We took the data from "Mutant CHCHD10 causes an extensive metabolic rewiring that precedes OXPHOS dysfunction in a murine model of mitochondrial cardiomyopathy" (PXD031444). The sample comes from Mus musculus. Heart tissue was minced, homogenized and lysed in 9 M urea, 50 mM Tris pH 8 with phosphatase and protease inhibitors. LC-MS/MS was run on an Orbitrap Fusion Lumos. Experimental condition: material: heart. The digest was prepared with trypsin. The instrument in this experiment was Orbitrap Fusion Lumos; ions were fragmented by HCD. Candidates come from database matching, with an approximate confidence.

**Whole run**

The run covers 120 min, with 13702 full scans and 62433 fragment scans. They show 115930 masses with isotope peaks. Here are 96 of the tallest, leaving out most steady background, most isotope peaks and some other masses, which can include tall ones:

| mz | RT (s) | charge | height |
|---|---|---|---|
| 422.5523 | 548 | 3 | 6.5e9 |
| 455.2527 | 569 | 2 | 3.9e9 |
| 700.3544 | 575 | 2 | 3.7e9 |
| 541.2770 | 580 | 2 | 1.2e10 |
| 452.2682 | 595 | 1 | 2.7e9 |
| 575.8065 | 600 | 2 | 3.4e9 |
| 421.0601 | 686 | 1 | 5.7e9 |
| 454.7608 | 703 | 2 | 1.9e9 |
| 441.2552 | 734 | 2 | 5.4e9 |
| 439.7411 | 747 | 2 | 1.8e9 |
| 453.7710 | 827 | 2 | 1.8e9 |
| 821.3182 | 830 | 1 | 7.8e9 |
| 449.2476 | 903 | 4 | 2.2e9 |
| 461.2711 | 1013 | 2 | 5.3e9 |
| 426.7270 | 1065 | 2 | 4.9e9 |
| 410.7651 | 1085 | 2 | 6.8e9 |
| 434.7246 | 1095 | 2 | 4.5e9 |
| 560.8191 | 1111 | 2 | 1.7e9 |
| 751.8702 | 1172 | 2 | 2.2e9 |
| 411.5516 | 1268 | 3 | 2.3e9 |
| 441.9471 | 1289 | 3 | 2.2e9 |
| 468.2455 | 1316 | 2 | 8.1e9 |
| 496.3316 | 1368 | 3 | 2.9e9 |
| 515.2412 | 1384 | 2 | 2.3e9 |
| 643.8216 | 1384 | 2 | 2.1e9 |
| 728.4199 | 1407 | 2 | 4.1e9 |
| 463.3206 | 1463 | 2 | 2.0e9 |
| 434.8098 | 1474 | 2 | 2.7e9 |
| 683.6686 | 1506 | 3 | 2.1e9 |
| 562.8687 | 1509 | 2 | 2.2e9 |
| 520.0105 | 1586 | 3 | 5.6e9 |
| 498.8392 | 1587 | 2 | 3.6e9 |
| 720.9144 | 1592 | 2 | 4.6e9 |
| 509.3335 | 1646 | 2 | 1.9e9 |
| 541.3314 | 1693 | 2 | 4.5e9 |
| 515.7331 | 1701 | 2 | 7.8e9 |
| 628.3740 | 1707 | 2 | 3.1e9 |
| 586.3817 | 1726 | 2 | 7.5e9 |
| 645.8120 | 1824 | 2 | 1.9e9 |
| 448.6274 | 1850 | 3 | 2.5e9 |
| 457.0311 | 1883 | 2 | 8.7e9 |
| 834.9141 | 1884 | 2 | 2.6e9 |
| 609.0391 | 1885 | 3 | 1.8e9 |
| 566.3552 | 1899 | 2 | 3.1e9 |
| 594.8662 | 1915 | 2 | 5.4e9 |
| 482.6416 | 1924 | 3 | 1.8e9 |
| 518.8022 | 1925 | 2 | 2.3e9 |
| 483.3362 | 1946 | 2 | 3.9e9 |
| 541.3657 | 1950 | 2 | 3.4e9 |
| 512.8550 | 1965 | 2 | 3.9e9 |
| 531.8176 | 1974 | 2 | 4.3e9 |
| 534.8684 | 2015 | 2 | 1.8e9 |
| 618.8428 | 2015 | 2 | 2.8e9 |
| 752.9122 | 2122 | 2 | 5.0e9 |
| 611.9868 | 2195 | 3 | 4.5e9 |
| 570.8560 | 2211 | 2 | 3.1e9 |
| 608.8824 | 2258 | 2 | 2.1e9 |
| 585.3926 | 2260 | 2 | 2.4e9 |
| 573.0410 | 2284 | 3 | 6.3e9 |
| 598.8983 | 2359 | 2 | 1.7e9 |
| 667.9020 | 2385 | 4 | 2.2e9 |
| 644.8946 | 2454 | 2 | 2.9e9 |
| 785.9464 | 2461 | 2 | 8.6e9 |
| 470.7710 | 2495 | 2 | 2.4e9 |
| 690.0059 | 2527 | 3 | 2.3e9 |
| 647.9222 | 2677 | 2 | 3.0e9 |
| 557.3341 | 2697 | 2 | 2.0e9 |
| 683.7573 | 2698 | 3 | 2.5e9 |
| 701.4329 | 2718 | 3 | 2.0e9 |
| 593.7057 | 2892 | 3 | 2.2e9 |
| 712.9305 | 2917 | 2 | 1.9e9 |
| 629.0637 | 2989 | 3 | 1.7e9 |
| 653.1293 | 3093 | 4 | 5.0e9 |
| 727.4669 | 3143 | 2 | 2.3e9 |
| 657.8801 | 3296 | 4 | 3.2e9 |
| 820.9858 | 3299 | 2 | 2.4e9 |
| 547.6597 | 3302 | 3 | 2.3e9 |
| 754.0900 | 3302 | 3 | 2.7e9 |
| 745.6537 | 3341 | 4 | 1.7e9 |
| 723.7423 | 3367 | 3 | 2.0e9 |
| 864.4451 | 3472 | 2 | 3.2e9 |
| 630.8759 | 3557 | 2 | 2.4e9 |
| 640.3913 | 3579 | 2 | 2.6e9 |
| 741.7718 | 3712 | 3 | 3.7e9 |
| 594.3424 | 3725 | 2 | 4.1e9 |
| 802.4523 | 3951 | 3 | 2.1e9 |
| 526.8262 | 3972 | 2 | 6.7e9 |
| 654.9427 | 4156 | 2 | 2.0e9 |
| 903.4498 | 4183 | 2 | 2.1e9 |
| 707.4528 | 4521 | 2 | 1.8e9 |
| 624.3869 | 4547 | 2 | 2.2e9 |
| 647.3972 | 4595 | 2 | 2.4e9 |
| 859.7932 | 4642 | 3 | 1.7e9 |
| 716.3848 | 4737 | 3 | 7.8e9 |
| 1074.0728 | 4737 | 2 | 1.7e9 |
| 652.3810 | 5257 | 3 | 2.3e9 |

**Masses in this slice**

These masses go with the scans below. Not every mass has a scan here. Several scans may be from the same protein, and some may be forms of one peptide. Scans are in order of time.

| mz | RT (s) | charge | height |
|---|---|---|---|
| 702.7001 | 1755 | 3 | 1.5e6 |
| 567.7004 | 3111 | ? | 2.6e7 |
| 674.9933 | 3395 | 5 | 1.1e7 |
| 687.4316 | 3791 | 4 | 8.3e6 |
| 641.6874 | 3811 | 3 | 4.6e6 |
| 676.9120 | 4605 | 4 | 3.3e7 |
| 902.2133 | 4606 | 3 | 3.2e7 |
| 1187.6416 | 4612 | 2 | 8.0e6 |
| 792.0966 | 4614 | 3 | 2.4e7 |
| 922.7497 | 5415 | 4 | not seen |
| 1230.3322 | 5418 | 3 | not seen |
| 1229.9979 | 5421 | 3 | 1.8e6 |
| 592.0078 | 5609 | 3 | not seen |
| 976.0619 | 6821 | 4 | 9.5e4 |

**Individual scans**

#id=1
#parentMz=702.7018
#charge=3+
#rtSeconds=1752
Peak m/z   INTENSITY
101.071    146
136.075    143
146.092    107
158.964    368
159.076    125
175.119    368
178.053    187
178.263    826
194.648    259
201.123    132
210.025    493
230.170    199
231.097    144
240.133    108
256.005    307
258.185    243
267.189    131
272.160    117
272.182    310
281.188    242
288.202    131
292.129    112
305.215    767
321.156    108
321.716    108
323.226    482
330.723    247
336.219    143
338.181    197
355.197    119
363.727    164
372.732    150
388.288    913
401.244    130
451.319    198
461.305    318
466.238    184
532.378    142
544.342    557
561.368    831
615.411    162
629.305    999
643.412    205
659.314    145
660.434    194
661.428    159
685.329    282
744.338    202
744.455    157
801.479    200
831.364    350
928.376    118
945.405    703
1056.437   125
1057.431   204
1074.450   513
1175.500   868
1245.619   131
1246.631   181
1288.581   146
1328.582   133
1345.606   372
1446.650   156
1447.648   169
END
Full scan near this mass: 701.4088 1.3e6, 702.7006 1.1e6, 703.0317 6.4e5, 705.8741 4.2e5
Proposed sequence: QK[TMTpro]VTGLTENSDYQYR 99%
Protein: Titin (Ttn, A2ASS6)
Matched peaks: 629.305 y4, 1175.500 y9, 561.368 b2, 305.215 cleaved tag, 945.405 y7, 544.342 b2-NH3, 1074.450 y8, 1345.606 y11, 175.119 y1, 831.364 y6, 272.182 b2-H2O^2, 330.723 b3^2, 281.188 b2^2, 643.412 b3-NH3, 1057.431 y8-NH3, 744.338 y5, 801.479 b5-NH3, 338.181 y2, 660.434 b3, 466.238 y3, 1447.648 y12 iso1, 744.455 b4-NH3, 1446.650 y12, 372.732 b4-NH3^2, 1288.581 y10, 101.071 a1, 231.097 int(TE), 136.075 imm. Y, 532.378 int(K[TMTpro]V), 1328.582 y11-NH3, 201.123 int(VT), 401.244 b5-NH3^2, 1056.437 y8-H2O, 159.076 int(TG), 928.376 y7-NH3, 272.160 int(TGL), 292.129 int(YQ), 321.156 y2-NH3, 321.716 b3-H2O^2

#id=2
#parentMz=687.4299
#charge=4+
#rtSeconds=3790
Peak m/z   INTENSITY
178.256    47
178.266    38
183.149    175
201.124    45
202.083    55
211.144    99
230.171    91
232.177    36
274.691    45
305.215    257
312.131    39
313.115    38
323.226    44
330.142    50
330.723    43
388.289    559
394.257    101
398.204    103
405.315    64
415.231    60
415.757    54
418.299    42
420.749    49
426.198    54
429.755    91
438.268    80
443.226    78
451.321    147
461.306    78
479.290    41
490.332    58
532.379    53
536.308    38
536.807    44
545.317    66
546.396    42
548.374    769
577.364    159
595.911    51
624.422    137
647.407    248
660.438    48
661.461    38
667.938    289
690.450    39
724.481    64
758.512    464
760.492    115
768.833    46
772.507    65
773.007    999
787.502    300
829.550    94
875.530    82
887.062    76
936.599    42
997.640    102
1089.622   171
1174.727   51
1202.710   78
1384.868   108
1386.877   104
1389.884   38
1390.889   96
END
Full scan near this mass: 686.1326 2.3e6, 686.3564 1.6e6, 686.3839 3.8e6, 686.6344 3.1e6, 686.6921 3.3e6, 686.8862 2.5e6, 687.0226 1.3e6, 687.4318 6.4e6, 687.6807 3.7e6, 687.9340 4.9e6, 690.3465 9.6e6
Proposed sequence: AGSNLK[TMTpro]VDIPISGK[TMTpro]PLPK[TMTpro] 99%
Protein: Titin (Ttn, A2ASS6)
Matched peaks: 773.007 y9^2, 548.374 y2, 758.512 y4, 787.502 int(PISGK[TMTpro]), 667.938 y7^2, 305.215 cleaved tag, 647.407 int(K[TMTpro]VD), 183.149 int(IP-CO), 1089.622 b8, 577.364 int(SGK[TMTpro]), 451.321 y1, 624.422 y6^2, 760.492 int(LK[TMTpro]VD), 211.144 int(IP), 829.550 y10^2, 429.755 b6-NH3^2, 875.530 b6, 438.268 b6^2, 443.226 b5, 1202.710 b9, 887.062 y11^2, 545.317 b8^2, 724.481 y8^2, 415.231 a5, 490.332 int(GK[TMTpro]), 202.083 int(SN), 426.198 b5-NH3, 532.379 int(K[TMTpro]V), 595.911 y5^2, 330.142 b4, 660.438 int(NLK[TMTpro]), 768.833 y13^3, 274.691 y2^2, 201.124 int(IS), 536.807 b8-NH3^2, 936.599 y12^2, 546.396 int(LK[TMTpro]), 479.290 b7-NH3^2, 312.131 b4-H2O, 690.450 int(ISGK[TMTpro]), 661.461 y3, 536.308 b8-H2O^2, 313.115 b4-NH3

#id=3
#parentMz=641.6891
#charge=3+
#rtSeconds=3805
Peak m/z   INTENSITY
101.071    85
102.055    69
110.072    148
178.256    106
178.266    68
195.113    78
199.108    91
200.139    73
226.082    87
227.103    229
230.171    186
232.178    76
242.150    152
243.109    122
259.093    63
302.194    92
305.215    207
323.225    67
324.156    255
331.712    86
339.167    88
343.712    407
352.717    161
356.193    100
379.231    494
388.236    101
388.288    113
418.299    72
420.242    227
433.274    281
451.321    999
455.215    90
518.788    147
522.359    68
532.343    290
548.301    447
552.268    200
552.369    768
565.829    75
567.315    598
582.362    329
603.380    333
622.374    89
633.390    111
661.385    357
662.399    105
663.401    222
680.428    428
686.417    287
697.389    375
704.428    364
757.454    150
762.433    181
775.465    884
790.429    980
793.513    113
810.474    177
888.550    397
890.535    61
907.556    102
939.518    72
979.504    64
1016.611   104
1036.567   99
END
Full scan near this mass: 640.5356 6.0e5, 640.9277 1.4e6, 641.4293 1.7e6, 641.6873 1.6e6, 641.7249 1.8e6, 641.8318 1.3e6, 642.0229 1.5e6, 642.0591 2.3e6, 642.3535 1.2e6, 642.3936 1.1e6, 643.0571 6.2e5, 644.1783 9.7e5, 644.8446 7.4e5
Proposed sequence: [TMTpro]-DQLEPPEIDMK[TMTpro] 99%
Protein: Titin (Ttn, A2ASS6)
Matched peaks: 451.321 y1, 790.429 b4, 567.315 y7^2, 548.301 b2, 697.389 y3, 661.385 b3, 582.362 y2, 324.156 int(EPP), 420.242 b1, 305.215 cleaved tag, 552.268 int(PPEID), 762.433 a4, 810.474 y4, 518.788 y6^2, 633.390 a3, 1036.567 y6, 455.215 int(PEID), 101.071 imm. Q, 939.518 y5, 102.055 imm. E
Another precursor seems to contribute: [TMTpro]-QVATALQNLQTK[TMTpro] (3+, m/z 641.73): 532.343 b2, 552.369 y2, 603.380 b3, 680.428 y3, 704.428 b4, 775.465 b5, 793.513 y4, 888.550 b6, 907.556 y5, 1016.611 b7

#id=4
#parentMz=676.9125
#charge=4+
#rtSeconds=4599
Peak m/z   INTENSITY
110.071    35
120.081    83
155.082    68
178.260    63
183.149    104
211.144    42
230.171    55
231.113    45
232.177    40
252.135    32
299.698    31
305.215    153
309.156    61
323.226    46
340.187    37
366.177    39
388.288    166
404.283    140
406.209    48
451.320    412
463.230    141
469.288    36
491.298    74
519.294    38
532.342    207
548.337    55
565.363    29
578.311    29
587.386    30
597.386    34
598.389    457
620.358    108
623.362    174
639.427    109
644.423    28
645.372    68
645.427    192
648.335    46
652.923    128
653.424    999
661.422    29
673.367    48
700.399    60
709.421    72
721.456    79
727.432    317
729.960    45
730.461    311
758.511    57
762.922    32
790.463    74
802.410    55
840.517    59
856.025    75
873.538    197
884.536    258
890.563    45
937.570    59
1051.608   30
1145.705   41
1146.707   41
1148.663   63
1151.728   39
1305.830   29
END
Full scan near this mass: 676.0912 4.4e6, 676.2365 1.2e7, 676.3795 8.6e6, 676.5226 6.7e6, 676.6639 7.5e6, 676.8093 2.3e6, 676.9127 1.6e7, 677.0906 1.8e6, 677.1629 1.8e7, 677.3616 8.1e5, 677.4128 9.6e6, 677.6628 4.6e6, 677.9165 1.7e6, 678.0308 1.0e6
Proposed sequence: [TMTpro]-VQILDK[TMTpro]PGPPGGPIEFK[TMTpro] 99%
Protein: Titin (Ttn, A2ASS6)
Matched peaks: 653.424 b6^2, 598.389 y2, 451.320 y1, 727.432 y3, 730.461 b8^2, 884.536 b12^2, 532.342 b2, 873.538 b5, 645.427 b3, 623.362 y9^2, 305.215 cleaved tag, 463.230 int(PGPPGG), 404.283 b1, 183.149 int(PI-CO), 120.081 imm. F, 721.456 b8-H2O^2, 856.025 b11^2, 709.421 y3-H2O, 155.082 int(PG), 1148.663 y8, 309.156 int(GPPG), 700.399 y11^2, 937.570 y5, 840.517 y4, 758.511 b4, 548.337 int(DK[TMTpro]), 406.209 int(PGPPG), 211.144 int(PI), 519.294 int(PPGGPI), 340.187 int(PIE), 469.288 y5^2, 252.135 int(PGP), 299.698 y2^2, 1051.608 y7, 587.386 int(K[TMTpro]PG), 661.422 int(LDK[TMTpro]), 1305.830 b6, 644.423 b6-H2O^2

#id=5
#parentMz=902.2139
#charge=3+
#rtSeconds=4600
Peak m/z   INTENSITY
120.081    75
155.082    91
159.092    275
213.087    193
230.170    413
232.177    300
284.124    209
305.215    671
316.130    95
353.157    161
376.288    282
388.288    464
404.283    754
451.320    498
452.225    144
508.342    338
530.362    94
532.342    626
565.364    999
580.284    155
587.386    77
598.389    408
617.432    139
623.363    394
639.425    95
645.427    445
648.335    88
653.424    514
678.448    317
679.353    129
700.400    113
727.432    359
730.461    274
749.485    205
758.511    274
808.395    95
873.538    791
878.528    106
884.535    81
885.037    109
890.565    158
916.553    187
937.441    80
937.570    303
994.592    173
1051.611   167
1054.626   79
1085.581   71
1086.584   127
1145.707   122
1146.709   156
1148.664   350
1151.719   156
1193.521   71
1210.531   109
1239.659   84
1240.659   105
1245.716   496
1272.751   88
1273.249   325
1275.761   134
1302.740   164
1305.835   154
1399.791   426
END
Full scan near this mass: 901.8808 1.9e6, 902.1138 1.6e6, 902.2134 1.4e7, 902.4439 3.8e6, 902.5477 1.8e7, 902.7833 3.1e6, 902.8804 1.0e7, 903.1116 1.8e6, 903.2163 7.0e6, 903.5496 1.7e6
The same neutral mass as scan 4, at another charge and at about the same time. The peaks in common include that scan's y1, y2, y3, y5, y7, y8, y9^2 and y11^2.
Proposed sequence: [TMTpro]-VQILDK[TMTpro]PGPPGGPIEFK[TMTpro] 99%
Protein: Titin (Ttn, A2ASS6)
Matched peaks: 873.538 b5, 404.283 b1, 305.215 cleaved tag, 532.342 b2, 653.424 b6^2, 451.320 y1, 1245.716 y9, 645.427 b3, 1399.791 y11, 598.389 y2, 623.363 y9^2, 727.432 y3, 1148.664 y8, 937.570 y5, 376.288 a1, 730.461 b8^2, 758.511 b4, 916.553 y12^2, 994.592 y6, 1051.611 y7, 1302.740 y10, 1305.835 b6, 617.432 a3, 700.400 y11^2, 885.037 b12^2 iso1, 530.362 int(K[TMTpro]P), 155.082 int(PG), 884.535 b12^2, 587.386 int(K[TMTpro]PG), 120.081 imm. F

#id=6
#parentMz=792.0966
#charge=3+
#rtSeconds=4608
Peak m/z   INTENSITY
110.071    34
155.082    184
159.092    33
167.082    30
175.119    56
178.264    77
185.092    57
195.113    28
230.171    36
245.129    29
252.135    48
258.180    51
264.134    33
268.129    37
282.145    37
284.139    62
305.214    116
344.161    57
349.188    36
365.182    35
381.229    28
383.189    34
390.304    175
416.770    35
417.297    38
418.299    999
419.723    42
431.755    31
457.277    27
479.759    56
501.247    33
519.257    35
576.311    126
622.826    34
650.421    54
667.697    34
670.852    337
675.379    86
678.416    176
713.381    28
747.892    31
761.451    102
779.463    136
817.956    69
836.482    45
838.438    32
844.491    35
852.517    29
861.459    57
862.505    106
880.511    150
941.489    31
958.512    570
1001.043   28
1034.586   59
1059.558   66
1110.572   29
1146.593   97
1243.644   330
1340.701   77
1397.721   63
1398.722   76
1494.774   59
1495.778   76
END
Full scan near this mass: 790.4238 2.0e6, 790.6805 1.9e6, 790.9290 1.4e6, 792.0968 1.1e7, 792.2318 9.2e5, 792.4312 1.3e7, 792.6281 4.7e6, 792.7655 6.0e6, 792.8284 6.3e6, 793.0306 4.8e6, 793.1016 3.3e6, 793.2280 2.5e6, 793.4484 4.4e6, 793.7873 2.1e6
Proposed sequence: [TMTpro]-LPYTTPGPPSTPWVSNVTR 99%
Protein: Titin (Ttn, A2ASS6)
Matched peaks: 418.299 b1, 958.512 y8, 670.852 y12^2, 1243.644 y11, 155.082 int(PG), 678.416 b3, 390.304 a1, 880.511 b5, 779.463 b4, 576.311 y5, 305.214 cleaved tag, 862.505 b5-H2O, 761.451 b4-H2O, 1146.593 y10, 675.379 y6, 1340.701 y12, 1495.778 y14 iso1, 1398.722 y13 iso1, 1059.558 y9, 1397.721 y13, 284.139 int(PW), 1494.774 y14, 1034.586 b7, 861.459 y7, 185.092 int(PS), 479.759 y8^2, 175.119 y1, 650.421 a3, 252.135 int(PGP), 282.145 int(PPS), 349.188 int(PGPP), 159.092 imm. W, 264.134 int(PPS-H2O), 747.892 y14^2, 941.489 y8-NH3, 167.082 int(PS-H2O), 852.517 a5, 195.113 int(PP)

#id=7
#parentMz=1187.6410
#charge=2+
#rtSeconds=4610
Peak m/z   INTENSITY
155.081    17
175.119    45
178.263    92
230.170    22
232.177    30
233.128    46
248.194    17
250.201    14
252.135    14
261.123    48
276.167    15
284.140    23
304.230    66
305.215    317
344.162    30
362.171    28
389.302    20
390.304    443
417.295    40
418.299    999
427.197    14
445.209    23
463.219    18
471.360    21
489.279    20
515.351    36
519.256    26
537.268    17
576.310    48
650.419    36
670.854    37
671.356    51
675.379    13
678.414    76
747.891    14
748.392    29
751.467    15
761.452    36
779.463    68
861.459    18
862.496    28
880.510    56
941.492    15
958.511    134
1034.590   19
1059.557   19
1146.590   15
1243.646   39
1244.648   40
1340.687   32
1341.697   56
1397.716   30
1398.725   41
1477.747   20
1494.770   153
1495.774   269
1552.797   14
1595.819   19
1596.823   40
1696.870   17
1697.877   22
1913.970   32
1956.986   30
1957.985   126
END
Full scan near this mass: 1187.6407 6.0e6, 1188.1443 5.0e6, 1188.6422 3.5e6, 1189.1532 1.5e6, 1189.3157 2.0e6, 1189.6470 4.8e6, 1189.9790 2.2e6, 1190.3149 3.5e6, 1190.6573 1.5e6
The same neutral mass as scan 6, in a different charge state and at about the same time. Shared peaks include that scan's y9, y10, y11, y12, y12^2, y13, y14 and y14^2.
Proposed sequence: [TMTpro]-LPYTTPGPPSTPWVSNVTR 99%
Protein: Titin (Ttn, A2ASS6)
Matched peaks: 418.299 b1, 390.304 a1, 305.215 cleaved tag, 1495.774 y14 iso1, 1494.770 y14, 958.511 y8, 678.414 b3, 779.463 b4, 880.510 b5, 671.356 y12^2 iso1, 261.123 int(PY), 576.310 y5, 233.128 int(PY-CO), 175.119 y1, 1398.725 y13 iso1, 1244.648 y11 iso1, 1243.646 y11, 670.854 y12^2, 650.419 a3, 515.351 b2, 761.452 b4-H2O, 1340.687 y12, 344.162 int(PYT-H2O), 1397.716 y13, 1956.986 y18, 362.171 int(PYT), 862.496 b5-H2O, 284.140 int(PW), 1697.877 y16 iso1, 489.279 y4, 1477.747 y14-NH3, 1059.557 y9, 1595.819 y15, 1034.590 b7, 861.459 y7, 463.219 int(PYTT), 155.081 int(PG), 1696.870 y16, 537.268 int(PGPPST), 276.167 y2, 751.467 a4, 1146.590 y10, 941.492 y8-NH3, 747.891 y14^2, 252.135 int(PGP), 675.379 y6

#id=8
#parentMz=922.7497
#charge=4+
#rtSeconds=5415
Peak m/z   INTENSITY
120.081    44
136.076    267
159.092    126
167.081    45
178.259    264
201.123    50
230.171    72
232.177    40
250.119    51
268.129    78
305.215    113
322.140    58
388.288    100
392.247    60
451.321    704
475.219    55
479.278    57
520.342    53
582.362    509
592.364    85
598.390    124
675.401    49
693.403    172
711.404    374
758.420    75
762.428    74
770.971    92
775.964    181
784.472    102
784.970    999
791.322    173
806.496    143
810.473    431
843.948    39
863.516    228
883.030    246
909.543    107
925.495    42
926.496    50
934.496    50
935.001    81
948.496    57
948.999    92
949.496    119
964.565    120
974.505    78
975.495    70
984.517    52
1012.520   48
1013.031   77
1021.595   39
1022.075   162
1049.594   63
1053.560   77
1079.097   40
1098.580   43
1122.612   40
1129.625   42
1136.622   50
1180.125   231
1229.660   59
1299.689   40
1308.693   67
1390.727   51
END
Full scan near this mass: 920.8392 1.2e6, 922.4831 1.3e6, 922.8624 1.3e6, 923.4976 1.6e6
Proposed sequence: [TMTpro]-SSITLGWSK[TMTpro]PVYDGGSDVTGYVVEMK[TMTpro] 99%
Protein: Titin (Ttn, A2ASS6)
Matched peaks: 784.970 b9^2, 451.321 y1, 582.362 y2, 810.473 y4, 711.404 y3, 136.076 imm. Y, 883.030 b11^2, 1180.125 b17^2, 863.516 b6, 775.964 b9-H2O^2, 1022.075 b13^2, 806.496 b5, 159.092 imm. W, 964.565 b12^2, 305.215 cleaved tag, 909.543 y5, 592.364 b3, 1308.693 b20^2, 1049.594 b7, 392.247 b1, 1229.660 b18^2, 322.140 int(TGY), 479.278 b2, 475.219 int(PVYD), 520.342 int(SK[TMTpro]), 201.123 int(SI), 1136.622 b8, 675.401 b4-H2O, 1129.625 y7, 1122.612 b16^2, 1079.097 b15^2, 1299.689 b20-H2O^2, 1021.595 a7

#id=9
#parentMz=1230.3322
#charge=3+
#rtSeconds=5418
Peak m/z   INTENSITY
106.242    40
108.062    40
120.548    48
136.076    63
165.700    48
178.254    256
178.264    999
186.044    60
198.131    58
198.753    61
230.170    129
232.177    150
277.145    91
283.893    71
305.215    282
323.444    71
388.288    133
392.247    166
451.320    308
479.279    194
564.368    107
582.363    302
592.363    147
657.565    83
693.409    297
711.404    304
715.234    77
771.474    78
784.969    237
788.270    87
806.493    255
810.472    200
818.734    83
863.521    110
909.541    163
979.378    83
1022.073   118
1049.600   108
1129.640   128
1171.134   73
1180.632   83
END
Proposed sequence: [TMTpro]-SSITLGWSK[TMTpro]PVYDGGSDVTGYVVEMK[TMTpro] as its M+1 isotope 99%
Protein: Titin (Ttn, A2ASS6)
Matched peaks: 451.320 y1, 711.404 y3, 582.363 y2, 693.409 b4, 305.215 cleaved tag, 806.493 b5, 784.969 b9^2, 810.472 y4, 479.279 b2, 392.247 b1, 909.541 y5, 592.363 b3, 1022.073 b13^2, 863.521 b6, 1049.600 b7, 564.368 a3, 136.076 imm. Y

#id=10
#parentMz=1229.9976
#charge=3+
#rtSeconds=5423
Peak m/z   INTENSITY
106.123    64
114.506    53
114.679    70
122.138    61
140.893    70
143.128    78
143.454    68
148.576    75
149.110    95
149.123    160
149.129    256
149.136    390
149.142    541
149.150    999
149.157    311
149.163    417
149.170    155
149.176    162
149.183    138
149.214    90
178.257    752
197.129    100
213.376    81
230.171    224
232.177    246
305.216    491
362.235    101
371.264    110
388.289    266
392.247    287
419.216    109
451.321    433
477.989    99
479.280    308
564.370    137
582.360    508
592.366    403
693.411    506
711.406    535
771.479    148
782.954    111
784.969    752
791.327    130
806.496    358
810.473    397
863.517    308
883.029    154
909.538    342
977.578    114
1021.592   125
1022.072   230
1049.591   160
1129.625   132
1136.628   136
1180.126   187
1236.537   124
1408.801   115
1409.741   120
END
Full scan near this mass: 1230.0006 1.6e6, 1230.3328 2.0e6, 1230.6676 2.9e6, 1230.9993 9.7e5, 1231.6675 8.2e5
Same neutral mass as scan 8, in a different charge state and at about the same time. Recurring here: that scan's b13^2, b17^2, y1, y2, y3, y4, y5 and y7.
Proposed sequence: [TMTpro]-SSITLGWSK[TMTpro]PVYDGGSDVTGYVVEMK[TMTpro] 99%
Protein: Titin (Ttn, A2ASS6)
Matched peaks: 784.969 b9^2, 711.406 y3, 582.360 y2, 693.411 b4, 305.216 cleaved tag, 451.321 y1, 592.366 b3, 810.473 y4, 806.496 b5, 909.538 y5, 479.280 b2, 863.517 b6, 392.247 b1, 1022.072 b13^2, 1180.126 b17^2, 1049.591 b7, 883.029 b11^2, 564.370 a3, 1136.628 b8, 1129.625 y7, 197.129 int(PV)

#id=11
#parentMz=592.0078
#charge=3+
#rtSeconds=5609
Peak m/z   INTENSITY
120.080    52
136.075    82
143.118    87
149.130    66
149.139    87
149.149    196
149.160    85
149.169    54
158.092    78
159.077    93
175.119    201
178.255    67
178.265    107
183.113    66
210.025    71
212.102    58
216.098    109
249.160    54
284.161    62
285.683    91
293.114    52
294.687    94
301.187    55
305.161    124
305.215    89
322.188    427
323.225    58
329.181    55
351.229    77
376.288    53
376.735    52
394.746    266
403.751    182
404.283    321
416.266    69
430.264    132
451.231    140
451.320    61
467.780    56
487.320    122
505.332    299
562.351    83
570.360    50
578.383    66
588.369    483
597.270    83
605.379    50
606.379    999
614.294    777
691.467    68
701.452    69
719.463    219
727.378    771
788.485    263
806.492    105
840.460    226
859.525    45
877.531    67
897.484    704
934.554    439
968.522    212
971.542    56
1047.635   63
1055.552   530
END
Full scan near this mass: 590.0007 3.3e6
Proposed sequence: [TMTpro]-VTTISAGLIYEFR 99%
Protein: Titin (Ttn, A2ASS6)
Matched peaks: 606.379 b3, 614.294 y4, 727.378 y5, 897.484 y7, 1055.552 y9, 588.369 b3-H2O, 934.554 b7, 322.188 y2, 404.283 b1, 505.332 b2, 788.485 b5-H2O, 840.460 y6, 719.463 b4, 968.522 y8, 175.119 y1, 451.231 y3, 305.161 y2-NH3, 487.320 b2-H2O, 216.098 int(SAG), 806.492 b5, 159.077 int(SA), 305.215 cleaved tag, 597.270 y4-NH3, 136.075 imm. Y, 158.092 y1-NH3, 701.452 b4-H2O, 691.467 a4, 877.531 b6, 578.383 a3, 1047.635 b8, 329.181 int(ISAG), 376.288 a1, 120.080 imm. F, 293.114 int(YE), 859.525 b6-H2O

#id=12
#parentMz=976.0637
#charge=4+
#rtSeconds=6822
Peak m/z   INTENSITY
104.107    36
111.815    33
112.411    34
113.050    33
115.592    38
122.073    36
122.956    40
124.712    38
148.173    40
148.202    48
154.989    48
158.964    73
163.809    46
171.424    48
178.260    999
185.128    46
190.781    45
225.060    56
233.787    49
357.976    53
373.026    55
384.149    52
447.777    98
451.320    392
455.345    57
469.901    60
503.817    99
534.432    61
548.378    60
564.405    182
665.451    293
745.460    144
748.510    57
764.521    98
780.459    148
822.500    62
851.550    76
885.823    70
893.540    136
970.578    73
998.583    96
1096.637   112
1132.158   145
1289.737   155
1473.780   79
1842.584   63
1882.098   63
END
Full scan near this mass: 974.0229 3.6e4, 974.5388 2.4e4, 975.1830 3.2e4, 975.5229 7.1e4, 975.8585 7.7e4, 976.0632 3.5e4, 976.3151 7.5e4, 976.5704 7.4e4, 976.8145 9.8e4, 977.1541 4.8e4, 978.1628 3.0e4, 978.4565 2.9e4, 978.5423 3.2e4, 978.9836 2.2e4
Proposed sequence: [TMTpro]-TFINIIVLDRPGPPTGPVAISDITEESVTLK[TMTpro] 90%
Protein: Titin (Ttn, A2ASS6)
Matched peaks: 451.320 y1, 665.451 y3, 564.405 y2, 1289.737 b22^2, 780.459 b4, 1132.158 b19^2, 745.460 b10^2, 893.540 b5, 1096.637 b18^2, 764.521 y4, 998.583 b16^2, 851.550 y5, 822.500 b12^2, 185.128 int(AI)

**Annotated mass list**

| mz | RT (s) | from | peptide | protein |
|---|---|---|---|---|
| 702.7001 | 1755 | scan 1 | QK[TMTpro]VTGLTENSDYQYR | Ttn |
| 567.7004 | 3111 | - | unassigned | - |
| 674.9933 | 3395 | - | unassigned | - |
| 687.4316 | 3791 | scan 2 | AGSNLK[TMTpro]VDIPISGK[TMTpro]PLPK[TMTpro] | Ttn |
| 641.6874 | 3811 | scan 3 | [TMTpro]-DQLEPPEIDMK[TMTpro] | Ttn |
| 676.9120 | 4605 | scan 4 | [TMTpro]-VQILDK[TMTpro]PGPPGGPIEFK[TMTpro] | Ttn |
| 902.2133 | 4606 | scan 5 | [TMTpro]-VQILDK[TMTpro]PGPPGGPIEFK[TMTpro] | Ttn |
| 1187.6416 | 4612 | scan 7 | [TMTpro]-LPYTTPGPPSTPWVSNVTR | Ttn |
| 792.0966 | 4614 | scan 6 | [TMTpro]-LPYTTPGPPSTPWVSNVTR | Ttn |
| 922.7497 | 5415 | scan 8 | [TMTpro]-SSITLGWSK[TMTpro]PVYDGGSDVTGYVVEMK[TMTpro] | Ttn |
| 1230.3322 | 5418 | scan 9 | [TMTpro]-SSITLGWSK[TMTpro]PVYDGGSDVTGYVVEMK[TMTpro] as its M+1 isotope | Ttn |
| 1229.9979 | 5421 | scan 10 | [TMTpro]-SSITLGWSK[TMTpro]PVYDGGSDVTGYVVEMK[TMTpro] | Ttn |
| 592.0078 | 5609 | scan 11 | [TMTpro]-VTTISAGLIYEFR | Ttn |
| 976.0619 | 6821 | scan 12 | [TMTpro]-TFINIIVLDRPGPPTGPVAISDITEESVTLK[TMTpro] | Ttn |

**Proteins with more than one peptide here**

- Scans 1, 2, 3, 4, 5, 6, 7, 8, 9, 10, 11 and 12: 8 peptides of Titin (Ttn, A2ASS6). These scans cover residues 28258-28268, 28279-28296, 28349-28379, 28454-28472, 28520-28532, 28749-28765, 28914-28928 and 28970-28995 of its 35213 residues.